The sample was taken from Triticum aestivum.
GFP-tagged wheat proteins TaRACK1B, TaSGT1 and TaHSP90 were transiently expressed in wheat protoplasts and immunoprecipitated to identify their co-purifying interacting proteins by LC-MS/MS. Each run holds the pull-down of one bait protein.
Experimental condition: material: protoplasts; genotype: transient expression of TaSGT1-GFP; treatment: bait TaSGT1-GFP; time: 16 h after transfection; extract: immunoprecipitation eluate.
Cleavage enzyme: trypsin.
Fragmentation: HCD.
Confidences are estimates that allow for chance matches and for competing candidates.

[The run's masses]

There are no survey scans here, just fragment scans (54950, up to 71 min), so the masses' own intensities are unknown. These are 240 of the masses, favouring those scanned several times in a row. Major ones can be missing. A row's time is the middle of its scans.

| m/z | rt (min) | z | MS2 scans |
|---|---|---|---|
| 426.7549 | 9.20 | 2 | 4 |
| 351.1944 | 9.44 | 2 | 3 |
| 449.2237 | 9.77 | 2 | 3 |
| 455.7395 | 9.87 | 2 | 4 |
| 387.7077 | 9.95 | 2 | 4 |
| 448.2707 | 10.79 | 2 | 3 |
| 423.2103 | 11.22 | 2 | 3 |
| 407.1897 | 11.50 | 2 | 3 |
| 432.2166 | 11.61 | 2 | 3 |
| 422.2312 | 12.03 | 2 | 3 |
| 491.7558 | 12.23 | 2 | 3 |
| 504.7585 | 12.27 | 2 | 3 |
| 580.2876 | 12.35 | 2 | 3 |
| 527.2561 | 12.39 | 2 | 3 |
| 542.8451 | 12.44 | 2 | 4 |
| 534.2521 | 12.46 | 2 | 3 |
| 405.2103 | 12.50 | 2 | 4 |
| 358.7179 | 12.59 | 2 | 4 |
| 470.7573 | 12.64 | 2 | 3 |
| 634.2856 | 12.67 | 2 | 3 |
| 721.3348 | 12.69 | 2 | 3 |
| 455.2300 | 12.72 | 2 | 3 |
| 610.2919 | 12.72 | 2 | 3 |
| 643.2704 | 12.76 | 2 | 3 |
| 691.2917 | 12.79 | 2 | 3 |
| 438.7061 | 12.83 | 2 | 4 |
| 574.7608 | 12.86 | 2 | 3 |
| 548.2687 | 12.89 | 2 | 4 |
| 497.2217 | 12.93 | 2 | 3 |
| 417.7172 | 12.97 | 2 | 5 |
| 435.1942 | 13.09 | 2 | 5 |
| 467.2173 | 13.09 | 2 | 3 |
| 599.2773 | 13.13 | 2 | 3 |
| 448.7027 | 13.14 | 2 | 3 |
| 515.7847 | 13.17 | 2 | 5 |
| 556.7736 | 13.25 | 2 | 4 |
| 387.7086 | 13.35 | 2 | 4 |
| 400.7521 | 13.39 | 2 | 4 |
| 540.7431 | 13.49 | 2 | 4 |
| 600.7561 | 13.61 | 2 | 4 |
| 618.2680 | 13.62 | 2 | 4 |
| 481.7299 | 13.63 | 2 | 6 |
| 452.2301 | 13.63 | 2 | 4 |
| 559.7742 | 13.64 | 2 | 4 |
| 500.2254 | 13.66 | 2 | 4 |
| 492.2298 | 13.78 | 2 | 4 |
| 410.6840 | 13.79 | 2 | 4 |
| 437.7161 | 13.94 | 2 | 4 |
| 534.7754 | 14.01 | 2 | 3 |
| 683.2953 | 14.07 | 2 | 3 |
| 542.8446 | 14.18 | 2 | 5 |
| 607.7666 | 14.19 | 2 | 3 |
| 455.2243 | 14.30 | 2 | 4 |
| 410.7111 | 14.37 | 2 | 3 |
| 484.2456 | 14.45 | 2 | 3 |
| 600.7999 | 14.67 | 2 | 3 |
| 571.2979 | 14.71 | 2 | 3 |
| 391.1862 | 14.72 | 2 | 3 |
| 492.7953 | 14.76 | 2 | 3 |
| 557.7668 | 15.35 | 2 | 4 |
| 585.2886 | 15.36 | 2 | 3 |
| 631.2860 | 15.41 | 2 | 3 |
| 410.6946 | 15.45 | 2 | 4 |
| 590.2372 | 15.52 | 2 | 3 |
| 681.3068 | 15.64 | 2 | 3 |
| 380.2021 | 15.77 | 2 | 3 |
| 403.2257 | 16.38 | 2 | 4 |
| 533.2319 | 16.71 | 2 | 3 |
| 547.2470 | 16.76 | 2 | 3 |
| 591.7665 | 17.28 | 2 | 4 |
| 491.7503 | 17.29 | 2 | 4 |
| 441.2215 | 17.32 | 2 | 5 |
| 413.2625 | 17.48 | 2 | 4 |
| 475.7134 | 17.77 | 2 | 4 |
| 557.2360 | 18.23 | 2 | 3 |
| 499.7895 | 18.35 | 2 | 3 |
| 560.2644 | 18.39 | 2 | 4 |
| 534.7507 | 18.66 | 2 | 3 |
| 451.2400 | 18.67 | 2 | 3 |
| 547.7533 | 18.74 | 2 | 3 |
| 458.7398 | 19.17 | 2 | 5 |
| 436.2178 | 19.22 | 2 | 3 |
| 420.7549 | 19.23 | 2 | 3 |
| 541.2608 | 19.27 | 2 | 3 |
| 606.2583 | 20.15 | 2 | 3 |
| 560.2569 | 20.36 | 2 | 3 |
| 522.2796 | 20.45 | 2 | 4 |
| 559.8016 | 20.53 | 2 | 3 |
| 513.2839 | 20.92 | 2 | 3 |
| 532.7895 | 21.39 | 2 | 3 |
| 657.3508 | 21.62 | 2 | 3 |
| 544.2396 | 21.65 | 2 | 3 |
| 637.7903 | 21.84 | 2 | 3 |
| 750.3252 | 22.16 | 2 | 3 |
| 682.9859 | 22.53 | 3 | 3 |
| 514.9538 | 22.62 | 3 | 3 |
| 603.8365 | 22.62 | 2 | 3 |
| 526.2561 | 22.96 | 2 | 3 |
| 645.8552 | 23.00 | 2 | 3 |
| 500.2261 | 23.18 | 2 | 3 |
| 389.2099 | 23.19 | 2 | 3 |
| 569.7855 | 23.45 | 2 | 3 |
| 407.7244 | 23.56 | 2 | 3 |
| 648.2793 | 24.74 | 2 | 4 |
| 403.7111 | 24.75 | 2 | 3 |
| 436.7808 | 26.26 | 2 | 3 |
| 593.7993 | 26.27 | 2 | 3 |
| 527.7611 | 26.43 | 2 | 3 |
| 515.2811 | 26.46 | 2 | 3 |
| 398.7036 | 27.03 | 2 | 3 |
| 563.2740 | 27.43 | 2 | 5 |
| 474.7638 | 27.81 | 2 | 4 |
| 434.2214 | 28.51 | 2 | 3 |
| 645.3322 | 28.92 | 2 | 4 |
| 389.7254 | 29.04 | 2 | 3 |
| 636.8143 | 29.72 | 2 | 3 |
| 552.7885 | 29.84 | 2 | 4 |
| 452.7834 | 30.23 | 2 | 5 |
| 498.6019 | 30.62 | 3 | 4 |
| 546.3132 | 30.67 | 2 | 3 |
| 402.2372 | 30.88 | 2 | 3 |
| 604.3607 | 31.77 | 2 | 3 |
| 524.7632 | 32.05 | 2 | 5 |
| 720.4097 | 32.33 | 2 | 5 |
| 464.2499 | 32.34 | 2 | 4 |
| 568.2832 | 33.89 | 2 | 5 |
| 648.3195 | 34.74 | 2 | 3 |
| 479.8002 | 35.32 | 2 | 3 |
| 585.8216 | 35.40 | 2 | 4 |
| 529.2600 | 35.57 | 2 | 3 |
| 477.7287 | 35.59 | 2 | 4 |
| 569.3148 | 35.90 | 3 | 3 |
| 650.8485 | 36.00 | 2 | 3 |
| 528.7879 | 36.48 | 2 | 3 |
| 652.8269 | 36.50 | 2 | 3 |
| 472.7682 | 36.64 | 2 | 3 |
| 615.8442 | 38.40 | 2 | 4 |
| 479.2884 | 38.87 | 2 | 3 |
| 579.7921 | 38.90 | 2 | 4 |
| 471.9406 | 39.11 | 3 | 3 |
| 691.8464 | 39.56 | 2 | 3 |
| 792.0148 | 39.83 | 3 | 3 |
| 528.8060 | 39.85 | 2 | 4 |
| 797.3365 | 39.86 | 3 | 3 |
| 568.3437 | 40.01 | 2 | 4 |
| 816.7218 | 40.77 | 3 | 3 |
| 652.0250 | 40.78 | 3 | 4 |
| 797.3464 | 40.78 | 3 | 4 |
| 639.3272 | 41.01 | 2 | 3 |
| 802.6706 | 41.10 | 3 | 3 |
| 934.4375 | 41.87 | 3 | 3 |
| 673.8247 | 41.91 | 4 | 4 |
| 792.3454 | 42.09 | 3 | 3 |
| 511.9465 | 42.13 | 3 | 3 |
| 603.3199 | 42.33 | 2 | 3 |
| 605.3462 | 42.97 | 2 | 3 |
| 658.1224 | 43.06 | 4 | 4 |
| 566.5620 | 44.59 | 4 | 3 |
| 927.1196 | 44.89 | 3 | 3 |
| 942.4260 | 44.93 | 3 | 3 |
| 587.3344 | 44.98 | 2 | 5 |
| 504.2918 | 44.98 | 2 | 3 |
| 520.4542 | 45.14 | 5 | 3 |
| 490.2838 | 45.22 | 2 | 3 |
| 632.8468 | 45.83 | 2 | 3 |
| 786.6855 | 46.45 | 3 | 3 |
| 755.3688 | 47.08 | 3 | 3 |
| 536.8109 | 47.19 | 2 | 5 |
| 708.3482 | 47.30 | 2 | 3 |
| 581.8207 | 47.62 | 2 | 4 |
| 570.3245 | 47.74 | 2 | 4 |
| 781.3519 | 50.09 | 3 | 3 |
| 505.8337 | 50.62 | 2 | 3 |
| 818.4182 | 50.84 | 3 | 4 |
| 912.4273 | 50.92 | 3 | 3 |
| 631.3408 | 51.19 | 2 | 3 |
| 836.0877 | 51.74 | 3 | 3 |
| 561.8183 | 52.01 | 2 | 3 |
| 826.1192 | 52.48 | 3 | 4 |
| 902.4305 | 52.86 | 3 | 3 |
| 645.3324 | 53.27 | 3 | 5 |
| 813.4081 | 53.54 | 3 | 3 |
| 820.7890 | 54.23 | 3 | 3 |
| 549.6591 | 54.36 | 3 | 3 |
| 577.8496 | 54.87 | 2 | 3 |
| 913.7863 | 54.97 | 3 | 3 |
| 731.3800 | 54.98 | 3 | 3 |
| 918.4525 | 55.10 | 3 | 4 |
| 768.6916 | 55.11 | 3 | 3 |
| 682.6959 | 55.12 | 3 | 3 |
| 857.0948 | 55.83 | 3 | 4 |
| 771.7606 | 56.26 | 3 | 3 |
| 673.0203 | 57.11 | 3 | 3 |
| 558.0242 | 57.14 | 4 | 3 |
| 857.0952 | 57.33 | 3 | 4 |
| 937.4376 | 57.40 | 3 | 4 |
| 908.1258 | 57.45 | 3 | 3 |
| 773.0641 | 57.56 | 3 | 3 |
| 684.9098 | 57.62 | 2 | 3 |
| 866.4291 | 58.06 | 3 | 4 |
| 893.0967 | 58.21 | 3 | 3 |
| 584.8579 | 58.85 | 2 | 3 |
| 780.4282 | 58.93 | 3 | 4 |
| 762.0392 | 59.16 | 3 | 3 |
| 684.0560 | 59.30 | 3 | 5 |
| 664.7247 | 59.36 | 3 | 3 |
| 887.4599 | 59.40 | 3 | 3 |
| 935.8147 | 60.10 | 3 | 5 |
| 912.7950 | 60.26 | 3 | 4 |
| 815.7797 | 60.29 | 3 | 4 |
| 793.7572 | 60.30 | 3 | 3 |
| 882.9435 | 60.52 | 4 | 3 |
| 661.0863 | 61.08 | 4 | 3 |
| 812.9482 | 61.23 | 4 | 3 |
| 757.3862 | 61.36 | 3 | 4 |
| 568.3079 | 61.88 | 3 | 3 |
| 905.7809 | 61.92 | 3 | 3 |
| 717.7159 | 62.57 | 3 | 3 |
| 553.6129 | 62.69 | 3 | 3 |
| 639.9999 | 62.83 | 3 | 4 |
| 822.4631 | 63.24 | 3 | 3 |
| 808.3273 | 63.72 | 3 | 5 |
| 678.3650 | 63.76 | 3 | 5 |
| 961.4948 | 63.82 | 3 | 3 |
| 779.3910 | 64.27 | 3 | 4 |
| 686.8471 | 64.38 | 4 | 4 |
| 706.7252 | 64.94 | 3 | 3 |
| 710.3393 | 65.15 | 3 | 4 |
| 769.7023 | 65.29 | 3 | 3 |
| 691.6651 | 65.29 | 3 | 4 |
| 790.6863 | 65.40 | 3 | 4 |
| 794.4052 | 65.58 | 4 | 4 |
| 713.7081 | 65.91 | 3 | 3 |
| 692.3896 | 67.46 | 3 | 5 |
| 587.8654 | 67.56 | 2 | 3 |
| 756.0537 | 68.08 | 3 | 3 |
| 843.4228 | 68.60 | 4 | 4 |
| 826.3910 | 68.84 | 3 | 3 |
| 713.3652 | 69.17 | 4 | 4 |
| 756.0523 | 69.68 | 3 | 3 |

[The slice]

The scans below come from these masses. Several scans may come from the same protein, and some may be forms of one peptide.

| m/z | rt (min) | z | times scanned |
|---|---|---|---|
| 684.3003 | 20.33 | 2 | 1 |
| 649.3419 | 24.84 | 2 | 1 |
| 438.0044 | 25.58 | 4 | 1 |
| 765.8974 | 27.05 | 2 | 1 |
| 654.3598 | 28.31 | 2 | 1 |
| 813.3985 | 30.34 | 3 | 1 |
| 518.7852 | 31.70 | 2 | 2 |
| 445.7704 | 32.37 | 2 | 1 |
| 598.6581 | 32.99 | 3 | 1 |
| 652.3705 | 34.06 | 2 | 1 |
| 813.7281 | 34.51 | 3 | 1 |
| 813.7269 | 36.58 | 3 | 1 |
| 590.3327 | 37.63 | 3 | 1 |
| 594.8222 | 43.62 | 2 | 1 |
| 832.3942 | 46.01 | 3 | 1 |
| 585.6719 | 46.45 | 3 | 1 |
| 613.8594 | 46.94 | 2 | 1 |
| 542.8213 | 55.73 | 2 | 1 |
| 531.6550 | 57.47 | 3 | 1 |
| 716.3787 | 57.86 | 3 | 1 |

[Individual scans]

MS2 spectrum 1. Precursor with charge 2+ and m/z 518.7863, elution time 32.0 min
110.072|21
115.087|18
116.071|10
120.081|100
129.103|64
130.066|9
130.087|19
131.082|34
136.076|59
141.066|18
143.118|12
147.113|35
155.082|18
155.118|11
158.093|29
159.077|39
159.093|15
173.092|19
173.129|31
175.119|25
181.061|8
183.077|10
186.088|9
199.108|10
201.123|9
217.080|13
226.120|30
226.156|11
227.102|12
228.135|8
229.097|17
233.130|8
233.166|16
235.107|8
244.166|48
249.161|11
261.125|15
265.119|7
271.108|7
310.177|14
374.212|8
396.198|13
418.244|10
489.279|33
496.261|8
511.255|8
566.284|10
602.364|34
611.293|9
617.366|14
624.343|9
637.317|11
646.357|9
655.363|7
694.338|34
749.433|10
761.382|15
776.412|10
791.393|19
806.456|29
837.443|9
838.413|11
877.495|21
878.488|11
Top hit: SAAGFLASGVR picked at isotope +1 99%
Source protein: Clp R domain-containing protein (CAMPLR22A2D_LOCUS2900, A0A9R1EUS5)
Fragment matches: 175.119 -> y1 | 418.244 -> y4 | 489.279 -> y5 | 602.364 -> y6 | 749.433 -> y7 | 806.456 -> y8 | 877.495 -> y9 | 159.077 -> b2 | 158.093 -> y1-NH3 | 141.066 -> b2-H2O | 131.082 -> a2 | 120.081 -> immonium F

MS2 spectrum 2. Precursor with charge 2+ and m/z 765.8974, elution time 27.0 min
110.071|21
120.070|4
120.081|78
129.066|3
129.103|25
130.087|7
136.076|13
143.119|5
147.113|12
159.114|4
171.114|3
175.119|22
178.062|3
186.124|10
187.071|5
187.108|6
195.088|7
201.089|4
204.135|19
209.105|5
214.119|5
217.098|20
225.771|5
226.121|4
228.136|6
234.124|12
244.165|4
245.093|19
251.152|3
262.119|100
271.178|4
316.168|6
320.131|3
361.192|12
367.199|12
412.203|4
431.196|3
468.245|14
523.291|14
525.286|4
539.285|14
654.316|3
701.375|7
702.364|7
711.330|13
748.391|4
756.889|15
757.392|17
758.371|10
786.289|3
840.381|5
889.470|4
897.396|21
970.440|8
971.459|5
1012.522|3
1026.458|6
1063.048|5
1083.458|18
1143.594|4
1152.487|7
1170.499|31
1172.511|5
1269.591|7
Top hit: no peptide assigned

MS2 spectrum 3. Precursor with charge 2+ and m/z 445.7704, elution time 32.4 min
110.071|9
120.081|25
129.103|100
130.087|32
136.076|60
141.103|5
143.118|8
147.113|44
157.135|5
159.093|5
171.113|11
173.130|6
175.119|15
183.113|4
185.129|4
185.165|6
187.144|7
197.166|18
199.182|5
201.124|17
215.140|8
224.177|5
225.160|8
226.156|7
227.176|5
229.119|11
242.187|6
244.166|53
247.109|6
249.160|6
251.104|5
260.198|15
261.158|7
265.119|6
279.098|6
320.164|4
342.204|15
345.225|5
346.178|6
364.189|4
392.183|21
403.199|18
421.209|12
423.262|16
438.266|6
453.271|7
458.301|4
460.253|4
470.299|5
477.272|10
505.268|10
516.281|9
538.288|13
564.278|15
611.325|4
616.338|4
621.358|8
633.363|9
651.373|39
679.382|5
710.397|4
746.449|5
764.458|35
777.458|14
Top hit: IGVYTIPK 99%
Source protein: Dirigent protein (CFC21_106902, A0A9R1MF50)
Fragment matches: 147.113 -> y1 | 244.166 -> y2 | 458.301 -> y4 | 621.358 -> y5 | 777.458 -> y7 | 171.113 -> b2 | 129.103 -> y1-H2O | 130.087 -> y1-NH3 | 226.156 -> y2-H2O | 516.281 -> b5-H2O | 143.118 -> a2 | 242.187 -> a3 | 320.164 -> internal GVY | 346.178 -> internal VYT-H2O | 364.189 -> internal VYT | 421.209 -> internal GVYT | 477.272 -> internal VYTI | 136.076 -> immonium Y

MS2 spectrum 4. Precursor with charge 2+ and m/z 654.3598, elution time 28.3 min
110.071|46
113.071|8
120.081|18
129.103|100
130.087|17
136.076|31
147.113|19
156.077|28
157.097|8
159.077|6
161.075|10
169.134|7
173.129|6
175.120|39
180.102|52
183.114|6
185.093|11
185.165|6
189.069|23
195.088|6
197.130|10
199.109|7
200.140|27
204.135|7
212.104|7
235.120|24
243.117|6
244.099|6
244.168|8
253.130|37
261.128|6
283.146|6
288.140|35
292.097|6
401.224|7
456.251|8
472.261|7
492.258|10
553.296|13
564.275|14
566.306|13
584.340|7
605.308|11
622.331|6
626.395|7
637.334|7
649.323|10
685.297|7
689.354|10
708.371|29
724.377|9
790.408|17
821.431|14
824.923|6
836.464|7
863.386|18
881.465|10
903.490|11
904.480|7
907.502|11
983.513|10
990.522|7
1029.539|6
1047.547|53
Top hit: unassigned
A peptide near this m/z would explain some peaks: LM(+15.99)GSLTNTEGLR (2+, m/z 654.33): 175.120 -> y1 | 261.128 -> b2 | 689.354 -> y6 | 790.408 -> y7 | 903.490 -> y8 | 990.522 -> y9 | 1047.547 -> y10

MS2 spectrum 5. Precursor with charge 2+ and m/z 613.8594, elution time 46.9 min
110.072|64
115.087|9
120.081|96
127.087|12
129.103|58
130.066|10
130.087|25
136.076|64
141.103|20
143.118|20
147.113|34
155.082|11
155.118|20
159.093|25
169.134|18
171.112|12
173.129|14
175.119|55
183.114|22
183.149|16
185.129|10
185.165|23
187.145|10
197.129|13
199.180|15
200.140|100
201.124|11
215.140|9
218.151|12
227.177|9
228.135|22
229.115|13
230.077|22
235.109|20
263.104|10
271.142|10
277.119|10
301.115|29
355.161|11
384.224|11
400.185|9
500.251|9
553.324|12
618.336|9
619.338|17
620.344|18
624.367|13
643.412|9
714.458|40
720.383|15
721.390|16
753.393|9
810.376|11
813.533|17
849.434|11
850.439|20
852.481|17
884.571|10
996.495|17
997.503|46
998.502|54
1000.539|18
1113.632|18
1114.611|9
Top hit: IN(+0.98)NAVAQALLAK 65% or INN(+0.98)AVAQALLAK 25%
The site of the modification is ambiguous.
Source protein: Tryptophan synthase (CFC21_098135, A0A9R1LW15)
Fragment matches (best match): 147.113 -> y1 | 218.151 -> y2 | 643.412 -> y6 | 714.458 -> y7 | 813.533 -> y8 | 884.571 -> y9 | 1113.632 -> y11 | 229.115 -> b2 | 129.103 -> y1-H2O | 130.087 -> y1-NH3 | 200.140 -> y2-H2O | 201.124 -> a2

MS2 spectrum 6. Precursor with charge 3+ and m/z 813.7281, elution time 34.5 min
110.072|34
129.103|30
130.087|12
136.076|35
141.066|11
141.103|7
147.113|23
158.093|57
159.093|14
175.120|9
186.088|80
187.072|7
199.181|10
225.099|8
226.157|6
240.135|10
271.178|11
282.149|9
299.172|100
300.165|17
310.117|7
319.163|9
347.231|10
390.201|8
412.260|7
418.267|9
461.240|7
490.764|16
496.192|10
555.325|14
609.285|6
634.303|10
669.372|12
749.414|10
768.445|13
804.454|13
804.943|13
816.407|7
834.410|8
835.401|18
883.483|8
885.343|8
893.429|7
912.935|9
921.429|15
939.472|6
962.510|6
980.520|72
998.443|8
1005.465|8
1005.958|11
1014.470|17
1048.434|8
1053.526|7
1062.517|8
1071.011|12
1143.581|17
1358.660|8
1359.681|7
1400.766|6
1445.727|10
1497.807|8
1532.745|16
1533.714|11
Top hit: NAIIWGN(+0.98)HSSSQYPDVNHATVK 95%
Source protein: Malate dehydrogenase (CFC21_006430, A0A9R1DBY9)
Fragment matches: 147.113 -> y1 | 347.231 -> y3 | 418.267 -> y4 | 555.325 -> y5 | 669.372 -> y6 | 768.445 -> y7 | 980.520 -> y9 | 490.764 -> y9²⁺ | 1143.581 -> y10 | 1358.660 -> y12 | 1445.727 -> y13 | 1532.745 -> y14 | 835.401 -> y15²⁺ | 921.429 -> y17²⁺ | 1014.470 -> y18²⁺ | 1071.011 -> y19²⁺ | 186.088 -> b2 | 299.172 -> b3 | 412.260 -> b4 | 129.103 -> y1-H2O | 130.087 -> y1-NH3 | 962.510 -> y9-H2O | 1005.465 -> y18-H2O²⁺ | 1005.958 -> y18-NH3²⁺ | 282.149 -> b3-NH3 | 158.093 -> a2 | 271.178 -> a3 | 225.099 -> internal HS | 310.117 -> internal GN(+0.98)H | 110.072 -> immonium H | 136.076 -> immonium Y | 159.093 -> immonium W

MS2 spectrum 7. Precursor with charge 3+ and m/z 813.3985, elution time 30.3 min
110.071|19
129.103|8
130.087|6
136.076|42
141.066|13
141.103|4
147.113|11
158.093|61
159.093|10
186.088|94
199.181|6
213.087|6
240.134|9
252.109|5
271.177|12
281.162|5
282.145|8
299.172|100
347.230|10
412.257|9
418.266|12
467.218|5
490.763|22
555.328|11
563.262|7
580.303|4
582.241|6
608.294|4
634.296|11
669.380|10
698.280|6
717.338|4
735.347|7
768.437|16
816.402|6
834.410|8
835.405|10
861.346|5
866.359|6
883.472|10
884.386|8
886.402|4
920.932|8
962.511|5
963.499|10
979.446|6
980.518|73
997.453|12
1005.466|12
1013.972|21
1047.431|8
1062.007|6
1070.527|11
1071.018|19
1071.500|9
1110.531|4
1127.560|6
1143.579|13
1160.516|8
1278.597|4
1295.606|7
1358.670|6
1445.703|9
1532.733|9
Against scan 6, the neutral mass is about 0.99 Da lighter. Recurring here: scan 6's y7, y9, y9²⁺, y10, y12, y13, y14 and y15²⁺. Shifted by that mass, divided by the ion's charge: that scan's y17²⁺ to 920.932, y18²⁺ to 1013.972, y19²⁺ to 1070.527.
Top hit: NAIIWGNHSSSQYPDVNHATVK 99%
Source protein: Malate dehydrogenase (CFC21_006430, A0A9R1DBY9)
Fragment matches: 147.113 -> y1 | 347.230 -> y3 | 418.266 -> y4 | 555.328 -> y5 | 669.380 -> y6 | 768.437 -> y7 | 883.472 -> y8 | 980.518 -> y9 | 490.763 -> y9²⁺ | 1143.579 -> y10 | 1358.670 -> y12 | 1445.703 -> y13 | 1532.733 -> y14 | 835.405 -> y15²⁺ | 920.932 -> y17²⁺ | 1013.972 -> y18²⁺ | 1070.527 -> y19²⁺ | 186.088 -> b2 | 299.172 -> b3 | 412.257 -> b4 | 1295.606 -> b12 | 129.103 -> y1-H2O | 130.087 -> y1-NH3 | 962.511 -> y9-H2O | 963.499 -> y9-NH3 | 1005.466 -> y18-NH3²⁺ | 1062.007 -> y19-NH3²⁺ | 281.162 -> b3-H2O | 282.145 -> b3-NH3 | 1278.597 -> b12-NH3 | 158.093 -> a2 | 271.177 -> a3 | 213.087 -> internal PD | 252.109 -> internal NH | 563.262 -> internal PDVNH | 634.296 -> internal PDVNHA | 110.071 -> immonium H | 136.076 -> immonium Y | 159.093 -> immonium W

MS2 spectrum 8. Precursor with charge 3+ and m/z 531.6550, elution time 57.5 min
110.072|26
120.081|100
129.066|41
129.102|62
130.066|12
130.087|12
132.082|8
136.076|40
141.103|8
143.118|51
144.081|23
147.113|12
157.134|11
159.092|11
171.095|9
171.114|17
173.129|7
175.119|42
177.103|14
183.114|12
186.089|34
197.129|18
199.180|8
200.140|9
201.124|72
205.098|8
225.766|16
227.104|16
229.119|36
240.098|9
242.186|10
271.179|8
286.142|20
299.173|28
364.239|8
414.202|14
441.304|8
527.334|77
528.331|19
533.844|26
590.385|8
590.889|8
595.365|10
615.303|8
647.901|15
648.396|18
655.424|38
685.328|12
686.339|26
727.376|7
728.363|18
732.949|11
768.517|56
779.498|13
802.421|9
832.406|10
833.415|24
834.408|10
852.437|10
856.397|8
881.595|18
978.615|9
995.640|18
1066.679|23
Top hit: GAGLDIANLLKPALAR 99%
Source protein: Clp R domain-containing protein (CAMPLR22A2D_LOCUS2900, A0A9R1EUS5)
Fragment matches: 175.119 -> y1 | 527.334 -> y5 | 655.424 -> y6 | 768.517 -> y7 | 881.595 -> y8 | 441.304 -> y8²⁺ | 995.640 -> y9 | 1066.679 -> y10 | 533.844 -> y10²⁺ | 590.385 -> y11²⁺ | 647.901 -> y12²⁺ | 732.949 -> y14²⁺ | 129.066 -> b2 | 186.089 -> b3 | 299.173 -> b4 | 414.202 -> b5 | 978.615 -> y9-NH3 | 271.179 -> a4 | 286.142 -> internal GLD | 590.889 -> y11²⁺ isotope

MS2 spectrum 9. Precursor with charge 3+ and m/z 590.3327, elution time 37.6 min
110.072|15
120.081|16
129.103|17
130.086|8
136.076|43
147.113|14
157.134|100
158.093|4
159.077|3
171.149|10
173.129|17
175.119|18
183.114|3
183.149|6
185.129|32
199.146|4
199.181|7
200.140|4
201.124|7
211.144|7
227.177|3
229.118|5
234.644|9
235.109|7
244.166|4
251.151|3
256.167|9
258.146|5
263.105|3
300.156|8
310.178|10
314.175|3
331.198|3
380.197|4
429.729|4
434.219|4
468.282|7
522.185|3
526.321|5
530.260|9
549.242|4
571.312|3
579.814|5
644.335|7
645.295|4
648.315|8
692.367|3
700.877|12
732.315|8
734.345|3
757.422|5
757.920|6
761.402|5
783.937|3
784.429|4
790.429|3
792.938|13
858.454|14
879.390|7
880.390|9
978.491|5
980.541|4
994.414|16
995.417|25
Top hit: ALAILEHLVEPDHRR 99%
Source protein: Tetratricopeptide SHNi-TPR domain-containing protein (CFC21_029675, A0A9R1GVM8)
Fragment matches: 175.119 -> y1 | 468.282 -> y3 | 234.644 -> y3²⁺ | 579.814 -> y9²⁺ | 644.335 -> y10²⁺ | 700.877 -> y11²⁺ | 757.422 -> y12²⁺ | 792.938 -> y13²⁺ | 185.129 -> b2 | 256.167 -> b3 | 158.093 -> y1-NH3 | 692.367 -> y11-NH3²⁺ | 783.937 -> y13-H2O²⁺ | 784.429 -> y13-NH3²⁺ | 157.134 -> a2 | 380.197 -> internal LEH | 110.072 -> immonium H | 757.920 -> y12²⁺ isotope

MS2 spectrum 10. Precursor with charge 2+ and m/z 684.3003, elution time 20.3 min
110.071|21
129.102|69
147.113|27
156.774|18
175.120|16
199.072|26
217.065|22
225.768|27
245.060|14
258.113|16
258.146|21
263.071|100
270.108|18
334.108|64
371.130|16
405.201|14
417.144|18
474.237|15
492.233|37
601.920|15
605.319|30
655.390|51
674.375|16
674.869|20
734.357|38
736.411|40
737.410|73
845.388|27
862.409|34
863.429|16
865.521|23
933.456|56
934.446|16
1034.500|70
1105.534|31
Top hit: M(+15.99)DATAQELSEEK 99%
Source protein: Malate dehydrogenase (CFC21_006430, A0A9R1DBY9)
Fragment matches: 147.113 -> y1 | 405.201 -> y3 | 492.233 -> y4 | 605.319 -> y5 | 734.357 -> y6 | 862.409 -> y7 | 933.456 -> y8 | 1034.500 -> y9 | 1105.534 -> y10 | 263.071 -> b2 | 334.108 -> b3 | 129.102 -> y1-H2O | 258.146 -> y2-H2O | 845.388 -> y7-NH3 | 199.072 -> b2-CH4SO | 245.060 -> b2-H2O | 270.108 -> b3-CH4SO | 417.144 -> b4-H2O

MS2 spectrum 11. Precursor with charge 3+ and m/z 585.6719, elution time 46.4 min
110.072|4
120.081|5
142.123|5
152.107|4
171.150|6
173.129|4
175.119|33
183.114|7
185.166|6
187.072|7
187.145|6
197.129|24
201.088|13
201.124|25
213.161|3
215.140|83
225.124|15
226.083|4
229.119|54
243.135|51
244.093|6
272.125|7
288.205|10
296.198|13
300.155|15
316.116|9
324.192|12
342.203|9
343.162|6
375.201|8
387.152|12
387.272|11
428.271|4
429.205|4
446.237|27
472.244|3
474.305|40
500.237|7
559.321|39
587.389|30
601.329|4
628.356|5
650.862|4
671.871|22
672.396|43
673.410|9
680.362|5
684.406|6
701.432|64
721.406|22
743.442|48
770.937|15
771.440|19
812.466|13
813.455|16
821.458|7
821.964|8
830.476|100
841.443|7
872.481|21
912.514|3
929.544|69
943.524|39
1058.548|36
Top hit: LTVVSTEEILLERPR 99%
Source protein: Eukaryotic translation initiation factor 3 subunit G (LOC123138889, U5HTF2)
Fragment matches: 175.119 -> y1 | 428.271 -> y3 | 628.356 -> y10²⁺ | 671.871 -> y11²⁺ | 721.406 -> y12²⁺ | 770.937 -> y13²⁺ | 821.458 -> y14²⁺ | 215.140 -> b2 | 812.466 -> y14-H2O²⁺ | 197.129 -> b2-H2O | 296.198 -> b3-H2O | 187.145 -> a2 | 771.440 -> y13²⁺ isotope | 821.964 -> y14²⁺ isotope
Apparently also in the isolation window: IDAEALLAAER (2+, m/z 586.32): 229.119 -> b2 | 300.155 -> b3 | 375.201 -> y3 | 446.237 -> y4 | 500.237 -> b5 | 559.321 -> y5 | 743.442 -> y7 | 872.481 -> y8 | 943.524 -> y9 | 1058.548 -> y10

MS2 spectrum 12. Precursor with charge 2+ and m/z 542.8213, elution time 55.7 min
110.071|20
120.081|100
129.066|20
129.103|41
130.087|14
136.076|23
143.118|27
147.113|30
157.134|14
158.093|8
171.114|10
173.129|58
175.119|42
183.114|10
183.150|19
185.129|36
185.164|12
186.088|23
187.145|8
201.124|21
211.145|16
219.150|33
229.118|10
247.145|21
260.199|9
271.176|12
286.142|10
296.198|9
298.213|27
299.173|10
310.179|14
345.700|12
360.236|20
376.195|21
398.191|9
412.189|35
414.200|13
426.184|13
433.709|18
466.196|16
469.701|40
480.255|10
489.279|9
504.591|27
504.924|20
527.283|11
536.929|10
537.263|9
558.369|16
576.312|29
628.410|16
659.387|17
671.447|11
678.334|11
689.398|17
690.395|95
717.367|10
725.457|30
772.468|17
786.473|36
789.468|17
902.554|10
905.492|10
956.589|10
Relative to scan 8, this peptide measures about 508.32 Da lighter. Shared peaks include scan 8's b2, b3, b4 and b5. Moved by the same mass: that scan's y6 to 147.113 (y1 here), y7 to 260.199 (y2 here), y10 to 558.369 (y5 here).
Top hit: GAGLDIANLLK 99%
Source protein: Clp R domain-containing protein (CAMPLR22A2D_LOCUS2900, A0A9R1EUS5)
Fragment matches: 147.113 -> y1 | 260.199 -> y2 | 558.369 -> y5 | 671.447 -> y6 | 786.473 -> y7 | 956.589 -> y9 | 129.066 -> b2 | 186.088 -> b3 | 299.173 -> b4 | 414.200 -> b5 | 527.283 -> b6 | 129.103 -> y1-H2O | 130.087 -> y1-NH3 | 271.176 -> y5-NH3²⁺ | 158.093 -> a3

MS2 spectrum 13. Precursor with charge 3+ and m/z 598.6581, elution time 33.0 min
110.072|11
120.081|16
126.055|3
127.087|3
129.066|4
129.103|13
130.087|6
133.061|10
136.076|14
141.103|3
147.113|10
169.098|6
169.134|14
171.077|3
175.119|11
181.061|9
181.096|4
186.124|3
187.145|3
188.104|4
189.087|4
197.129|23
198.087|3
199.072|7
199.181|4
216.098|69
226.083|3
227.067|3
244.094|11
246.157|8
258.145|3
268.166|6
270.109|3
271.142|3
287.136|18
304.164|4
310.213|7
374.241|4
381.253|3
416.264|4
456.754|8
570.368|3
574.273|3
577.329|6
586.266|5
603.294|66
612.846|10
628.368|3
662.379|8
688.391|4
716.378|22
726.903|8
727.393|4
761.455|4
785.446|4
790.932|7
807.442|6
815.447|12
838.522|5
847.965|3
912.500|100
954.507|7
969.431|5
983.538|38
Top hit: VNGAEVAGAGIARPDALGR 90%
Source protein: Tryptophan synthase (CFC21_098135, A0A9R1LW15)
Fragment matches: 175.119 -> y1 | 416.264 -> y4 | 577.329 -> y12²⁺ | 612.846 -> y13²⁺ | 662.379 -> y14²⁺ | 726.903 -> y15²⁺ | 790.932 -> y17²⁺ | 271.142 -> b3 | 716.378 -> b16-H2O²⁺ | 186.124 -> a2

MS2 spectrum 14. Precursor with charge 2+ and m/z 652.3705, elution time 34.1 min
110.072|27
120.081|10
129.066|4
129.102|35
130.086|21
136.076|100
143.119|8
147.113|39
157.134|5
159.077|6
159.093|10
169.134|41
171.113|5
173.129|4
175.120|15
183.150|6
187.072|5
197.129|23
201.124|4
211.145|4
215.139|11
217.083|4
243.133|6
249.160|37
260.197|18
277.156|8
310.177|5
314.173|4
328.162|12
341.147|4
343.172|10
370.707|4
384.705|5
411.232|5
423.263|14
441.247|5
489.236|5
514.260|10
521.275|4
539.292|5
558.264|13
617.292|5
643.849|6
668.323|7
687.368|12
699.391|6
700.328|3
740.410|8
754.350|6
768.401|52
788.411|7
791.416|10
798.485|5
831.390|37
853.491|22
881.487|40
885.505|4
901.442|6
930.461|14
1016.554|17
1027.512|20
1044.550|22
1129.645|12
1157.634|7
Top hit: RADGTGPLIYLK 99%
Source protein: Tryptophan synthase (CFC21_098135, A0A9R1LW15)
Fragment matches: 147.113 -> y1 | 260.197 -> y2 | 423.263 -> y3 | 343.172 -> b3 | 558.264 -> b6 | 328.162 -> b7²⁺ | 768.401 -> b8 | 384.705 -> b8²⁺ | 881.487 -> b9 | 441.247 -> b9²⁺ | 1044.550 -> b10 | 1157.634 -> b11 | 129.102 -> y1-H2O | 130.086 -> y1-NH3 | 514.260 -> b10-NH3²⁺ | 740.410 -> a8 | 853.491 -> a9 | 1016.554 -> a10 | 1129.645 -> a11 | 159.077 -> internal GT | 183.150 -> internal PL-CO | 187.072 -> internal AD | 211.145 -> internal PL | 249.160 -> internal IY-CO | 277.156 -> internal IY | 136.076 -> immonium Y

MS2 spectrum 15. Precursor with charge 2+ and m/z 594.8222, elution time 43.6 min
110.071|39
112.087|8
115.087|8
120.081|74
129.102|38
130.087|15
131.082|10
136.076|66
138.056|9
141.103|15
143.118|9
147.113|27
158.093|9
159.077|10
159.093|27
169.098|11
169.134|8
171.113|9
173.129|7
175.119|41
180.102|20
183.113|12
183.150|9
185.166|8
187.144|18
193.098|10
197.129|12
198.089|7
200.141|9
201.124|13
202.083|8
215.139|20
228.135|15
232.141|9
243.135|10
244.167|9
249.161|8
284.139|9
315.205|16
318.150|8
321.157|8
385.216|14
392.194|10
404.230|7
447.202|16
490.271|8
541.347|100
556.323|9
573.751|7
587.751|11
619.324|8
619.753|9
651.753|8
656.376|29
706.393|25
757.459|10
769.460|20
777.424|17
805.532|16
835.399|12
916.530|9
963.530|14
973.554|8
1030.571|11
Top hit: ASGGFIDPVIGR 99%
Source protein: Clp R domain-containing protein (CAMPLR22A2D_LOCUS2900, A0A9R1EUS5)
Fragment matches: 175.119 -> y1 | 232.141 -> y2 | 541.347 -> y5 | 656.376 -> y6 | 769.460 -> y7 | 916.530 -> y8 | 973.554 -> y9 | 1030.571 -> y10 | 159.077 -> b2 | 158.093 -> y1-NH3 | 198.089 -> b3-H2O | 131.082 -> a2 | 202.083 -> internal SGG | 112.087 -> immonium R-NH3 | 120.081 -> immonium F

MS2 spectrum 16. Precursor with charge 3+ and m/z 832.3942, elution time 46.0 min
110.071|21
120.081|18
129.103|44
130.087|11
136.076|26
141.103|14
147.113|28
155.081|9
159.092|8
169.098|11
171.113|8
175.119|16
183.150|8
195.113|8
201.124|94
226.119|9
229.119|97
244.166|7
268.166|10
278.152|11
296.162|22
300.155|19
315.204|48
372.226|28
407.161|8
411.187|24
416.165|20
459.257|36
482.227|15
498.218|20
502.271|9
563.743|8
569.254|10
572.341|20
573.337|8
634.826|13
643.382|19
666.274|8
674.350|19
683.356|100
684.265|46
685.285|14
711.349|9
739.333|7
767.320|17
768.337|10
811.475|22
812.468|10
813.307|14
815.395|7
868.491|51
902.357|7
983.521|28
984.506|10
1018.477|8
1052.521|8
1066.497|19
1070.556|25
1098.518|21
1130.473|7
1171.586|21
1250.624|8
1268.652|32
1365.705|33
Top hit: DLAPPTDASDM(+15.99)PPTSDGPAALSGPAK 99%
Source protein: Eukaryotic translation initiation factor 3 subunit G (LOC123138889, U5HTF2)
Fragment matches: 147.113 -> y1 | 315.204 -> y3 | 372.226 -> y4 | 459.257 -> y5 | 572.341 -> y6 | 643.382 -> y7 | 811.475 -> y9 | 868.491 -> y10 | 983.521 -> y11 | 1070.556 -> y12 | 1171.586 -> y13 | 1268.652 -> y14 | 634.826 -> y14²⁺ | 1365.705 -> y15 | 683.356 -> y15²⁺ | 1098.518 -> y23²⁺ | 229.119 -> b2 | 300.155 -> b3 | 1130.473 -> b11 | 129.103 -> y1-H2O | 130.087 -> y1-NH3 | 674.350 -> y15-H2O²⁺ | 201.124 -> a2 | 141.103 -> internal AP-CO | 155.081 -> internal GP | 169.098 -> internal AP | 195.113 -> internal PP | 226.119 -> internal GPA | 278.152 -> internal PPT-H2O | 296.162 -> internal PPT | 411.187 -> internal PPTD | 482.227 -> internal PPTDA | 498.218 -> internal PPTSD

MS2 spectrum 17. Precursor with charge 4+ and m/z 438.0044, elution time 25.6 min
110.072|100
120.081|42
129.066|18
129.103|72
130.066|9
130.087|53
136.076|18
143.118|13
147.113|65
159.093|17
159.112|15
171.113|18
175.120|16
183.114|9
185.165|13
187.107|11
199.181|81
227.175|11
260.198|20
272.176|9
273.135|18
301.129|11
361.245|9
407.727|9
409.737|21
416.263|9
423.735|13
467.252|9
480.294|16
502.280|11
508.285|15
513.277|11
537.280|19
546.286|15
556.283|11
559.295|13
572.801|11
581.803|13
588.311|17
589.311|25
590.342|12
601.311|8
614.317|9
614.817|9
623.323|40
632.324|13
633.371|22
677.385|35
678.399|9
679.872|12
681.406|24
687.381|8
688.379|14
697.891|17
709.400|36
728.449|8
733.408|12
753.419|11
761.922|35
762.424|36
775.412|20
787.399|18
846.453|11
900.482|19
Top hit: LLGAEVRPVHSGTATLK 99%
Source protein: Tryptophan synthase (CFC21_098135, A0A9R1LW15)
Fragment matches: 147.113 -> y1 | 260.198 -> y2 | 361.245 -> y3 | 590.342 -> y6 | 677.385 -> y7 | 407.727 -> y8²⁺ | 633.371 -> y12²⁺ | 697.891 -> y13²⁺ | 733.408 -> y14²⁺ | 761.922 -> y15²⁺ | 508.285 -> y15³⁺ | 409.737 -> y16⁴⁺ | 227.175 -> b2 | 129.103 -> y1-H2O | 130.087 -> y1-NH3 | 753.419 -> y15-NH3²⁺ | 199.181 -> a2 | 110.072 -> immonium H | 762.424 -> y15²⁺ isotope

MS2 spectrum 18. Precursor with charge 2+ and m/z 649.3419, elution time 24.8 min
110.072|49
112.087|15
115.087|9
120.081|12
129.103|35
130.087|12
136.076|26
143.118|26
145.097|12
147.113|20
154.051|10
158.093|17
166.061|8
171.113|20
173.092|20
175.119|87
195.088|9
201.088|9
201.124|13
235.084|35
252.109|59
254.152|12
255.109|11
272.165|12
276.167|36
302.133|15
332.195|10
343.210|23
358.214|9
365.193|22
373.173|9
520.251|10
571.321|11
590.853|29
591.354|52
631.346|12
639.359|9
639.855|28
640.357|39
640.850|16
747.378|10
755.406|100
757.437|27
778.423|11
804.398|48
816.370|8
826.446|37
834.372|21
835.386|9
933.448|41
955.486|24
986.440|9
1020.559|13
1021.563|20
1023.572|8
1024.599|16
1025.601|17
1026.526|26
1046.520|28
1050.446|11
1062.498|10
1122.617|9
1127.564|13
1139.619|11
Top hit: AVTAEAPSPVAER 99%
Source protein: Tryptophan synthase (CFC21_098135, A0A9R1LW15)
Fragment matches: 175.119 -> y1 | 571.321 -> y5 | 755.406 -> y7 | 826.446 -> y8 | 955.486 -> y9 | 1026.526 -> y10 | 1127.564 -> y11 | 171.113 -> b2 | 272.165 -> b3 | 158.093 -> y1-NH3 | 254.152 -> b3-H2O | 143.118 -> a2 | 302.133 -> internal TAE | 373.173 -> internal TAEA | 112.087 -> immonium R-NH3

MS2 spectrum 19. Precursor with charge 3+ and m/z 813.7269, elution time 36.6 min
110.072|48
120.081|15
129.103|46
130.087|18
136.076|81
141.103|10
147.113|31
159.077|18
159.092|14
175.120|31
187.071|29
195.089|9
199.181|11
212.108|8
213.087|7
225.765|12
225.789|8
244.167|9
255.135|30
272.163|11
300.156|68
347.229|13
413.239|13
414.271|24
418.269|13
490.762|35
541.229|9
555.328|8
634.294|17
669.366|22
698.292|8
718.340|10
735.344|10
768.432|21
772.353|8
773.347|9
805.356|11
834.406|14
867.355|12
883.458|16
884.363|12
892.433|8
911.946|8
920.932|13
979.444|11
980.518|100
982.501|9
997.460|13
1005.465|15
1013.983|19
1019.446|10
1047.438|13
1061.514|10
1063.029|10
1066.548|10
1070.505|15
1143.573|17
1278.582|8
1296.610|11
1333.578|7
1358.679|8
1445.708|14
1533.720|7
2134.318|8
The same precursor as scan 6, but 2 min later. A modification may sit on another residue here, which would move the fragments between the two sites. Shared peaks include scan 6's y5, y6, y7, y9, y9²⁺, y10, y12 and y13.
Top hit: N(+0.98)AIIWGNHSSSQYPDVNHATVK 98%
Source protein: Malate dehydrogenase (CFC21_006430, A0A9R1DBY9)
Fragment matches: 147.113 -> y1 | 347.229 -> y3 | 418.269 -> y4 | 555.328 -> y5 | 669.366 -> y6 | 768.432 -> y7 | 883.458 -> y8 | 980.518 -> y9 | 490.762 -> y9²⁺ | 1143.573 -> y10 | 1358.679 -> y12 | 1445.708 -> y13 | 892.433 -> y16²⁺ | 920.932 -> y17²⁺ | 1013.983 -> y18²⁺ | 1070.505 -> y19²⁺ | 187.071 -> b2 | 300.156 -> b3 | 413.239 -> b4 | 1296.610 -> b12 | 129.103 -> y1-H2O | 130.087 -> y1-NH3 | 1005.465 -> y18-NH3²⁺ | 1061.514 -> y19-H2O²⁺ | 1278.582 -> b12-H2O | 159.077 -> a2 | 272.163 -> a3 | 213.087 -> internal PD | 634.294 -> internal PDVNHA | 110.072 -> immonium H | 136.076 -> immonium Y | 159.092 -> immonium W

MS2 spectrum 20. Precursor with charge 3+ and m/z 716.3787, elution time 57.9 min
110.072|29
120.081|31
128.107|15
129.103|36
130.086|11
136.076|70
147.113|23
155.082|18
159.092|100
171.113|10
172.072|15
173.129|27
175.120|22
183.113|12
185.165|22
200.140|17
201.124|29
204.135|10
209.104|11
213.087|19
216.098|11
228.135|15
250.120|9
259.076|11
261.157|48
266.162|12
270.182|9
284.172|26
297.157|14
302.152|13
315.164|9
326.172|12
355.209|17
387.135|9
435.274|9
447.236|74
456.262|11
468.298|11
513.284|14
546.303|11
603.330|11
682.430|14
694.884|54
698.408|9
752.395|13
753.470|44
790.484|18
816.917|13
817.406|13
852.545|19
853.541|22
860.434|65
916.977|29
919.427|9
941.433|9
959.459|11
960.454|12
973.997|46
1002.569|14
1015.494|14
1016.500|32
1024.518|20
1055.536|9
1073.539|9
Top hit: VTNLSEDTREPDLLELFR 90%
Source protein: Eukaryotic translation initiation factor 3 subunit G (LOC123138889, U5HTF2)
Fragment matches: 175.120 -> y1 | 435.274 -> y3 | 790.484 -> y6 | 1002.569 -> y8 | 694.884 -> y11²⁺ | 752.395 -> y12²⁺ | 816.917 -> y13²⁺ | 860.434 -> y14²⁺ | 916.977 -> y15²⁺ | 973.997 -> y16²⁺ | 1024.518 -> y17²⁺ | 201.124 -> b2 | 315.164 -> b3 | 1016.500 -> b9 | 546.303 -> y4-H2O | 183.113 -> b2-H2O | 297.157 -> b3-H2O | 173.129 -> a2 | 326.172 -> internal PDL | 120.081 -> immonium F

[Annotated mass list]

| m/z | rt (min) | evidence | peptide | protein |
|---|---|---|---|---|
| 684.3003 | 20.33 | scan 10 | M(+15.99)DATAQELSEEK | Malate dehydrogenase (A0A9R1DBY9) |
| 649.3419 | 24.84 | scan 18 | AVTAEAPSPVAER | Tryptophan synthase (A0A9R1LW15) |
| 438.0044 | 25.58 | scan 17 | LLGAEVRPVHSGTATLK | Tryptophan synthase (A0A9R1LW15) |
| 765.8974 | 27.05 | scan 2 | unknown | - |
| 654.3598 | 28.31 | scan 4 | unknown | - |
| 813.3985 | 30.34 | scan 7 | NAIIWGNHSSSQYPDVNHATVK | Malate dehydrogenase (A0A9R1DBY9) |
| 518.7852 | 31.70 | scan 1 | SAAGFLASGVR picked at isotope +1 | Clp R domain-containing protein (A0A9R1EUS5) |
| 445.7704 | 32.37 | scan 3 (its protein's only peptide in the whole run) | IGVYTIPK | Dirigent protein (A0A9R1MF50) (rests on one peptide) |
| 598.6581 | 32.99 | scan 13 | VNGAEVAGAGIARPDALGR | Tryptophan synthase (A0A9R1LW15) |
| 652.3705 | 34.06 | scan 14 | RADGTGPLIYLK | Tryptophan synthase (A0A9R1LW15) |
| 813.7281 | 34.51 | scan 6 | NAIIWGN(+0.98)HSSSQYPDVNHATVK | Malate dehydrogenase (A0A9R1DBY9) |
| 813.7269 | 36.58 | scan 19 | N(+0.98)AIIWGNHSSSQYPDVNHATVK | Malate dehydrogenase (A0A9R1DBY9) |
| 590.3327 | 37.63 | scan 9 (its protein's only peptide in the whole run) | ALAILEHLVEPDHRR | Tetratricopeptide SHNi-TPR domain-containing protein (A0A9R1GVM8) (rests on one peptide) |
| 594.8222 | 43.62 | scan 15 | ASGGFIDPVIGR | Clp R domain-containing protein (A0A9R1EUS5) |
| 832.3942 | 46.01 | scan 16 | DLAPPTDASDM(+15.99)PPTSDGPAALSGPAK | Eukaryotic translation initiation factor 3 subunit G (U5HTF2) |
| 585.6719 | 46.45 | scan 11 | LTVVSTEEILLERPR | Eukaryotic translation initiation factor 3 subunit G (U5HTF2) |
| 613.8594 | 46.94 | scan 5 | IN(+0.98)NAVAQALLAK (site uncertain) | Tryptophan synthase (A0A9R1LW15) |
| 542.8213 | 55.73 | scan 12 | GAGLDIANLLK | Clp R domain-containing protein (A0A9R1EUS5) |
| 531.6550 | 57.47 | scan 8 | GAGLDIANLLKPALAR | Clp R domain-containing protein (A0A9R1EUS5) |
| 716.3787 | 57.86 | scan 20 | VTNLSEDTREPDLLELFR | Eukaryotic translation initiation factor 3 subunit G (U5HTF2) |

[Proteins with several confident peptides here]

- Scans 1, 8, 12 and 15: 4 peptides of Clp R domain-containing protein (CAMPLR22A2D_LOCUS2900, A0A9R1EUS5). These scans cover residues 121-131, 279-290 and 401-416 of its 946 residues.
- Scans 5, 13, 14, 17 and 18: 5 peptides of Tryptophan synthase (CFC21_098135, A0A9R1LW15). These scans cover residues 49-80, 143-154, 166-177 and 229-245 of its 470 residues.
- Scans 6, 7, 10 and 19: 2 peptides of Malate dehydrogenase (CFC21_006430, A0A9R1DBY9). These scans cover residues 182-203 and 314-325 of its 333 residues.
- Scans 11, 16 and 20: 3 peptides of Eukaryotic translation initiation factor 3 subunit G (LOC123138889, U5HTF2). These scans cover residues 94-108, 155-180 and 212-229 of its 289 residues.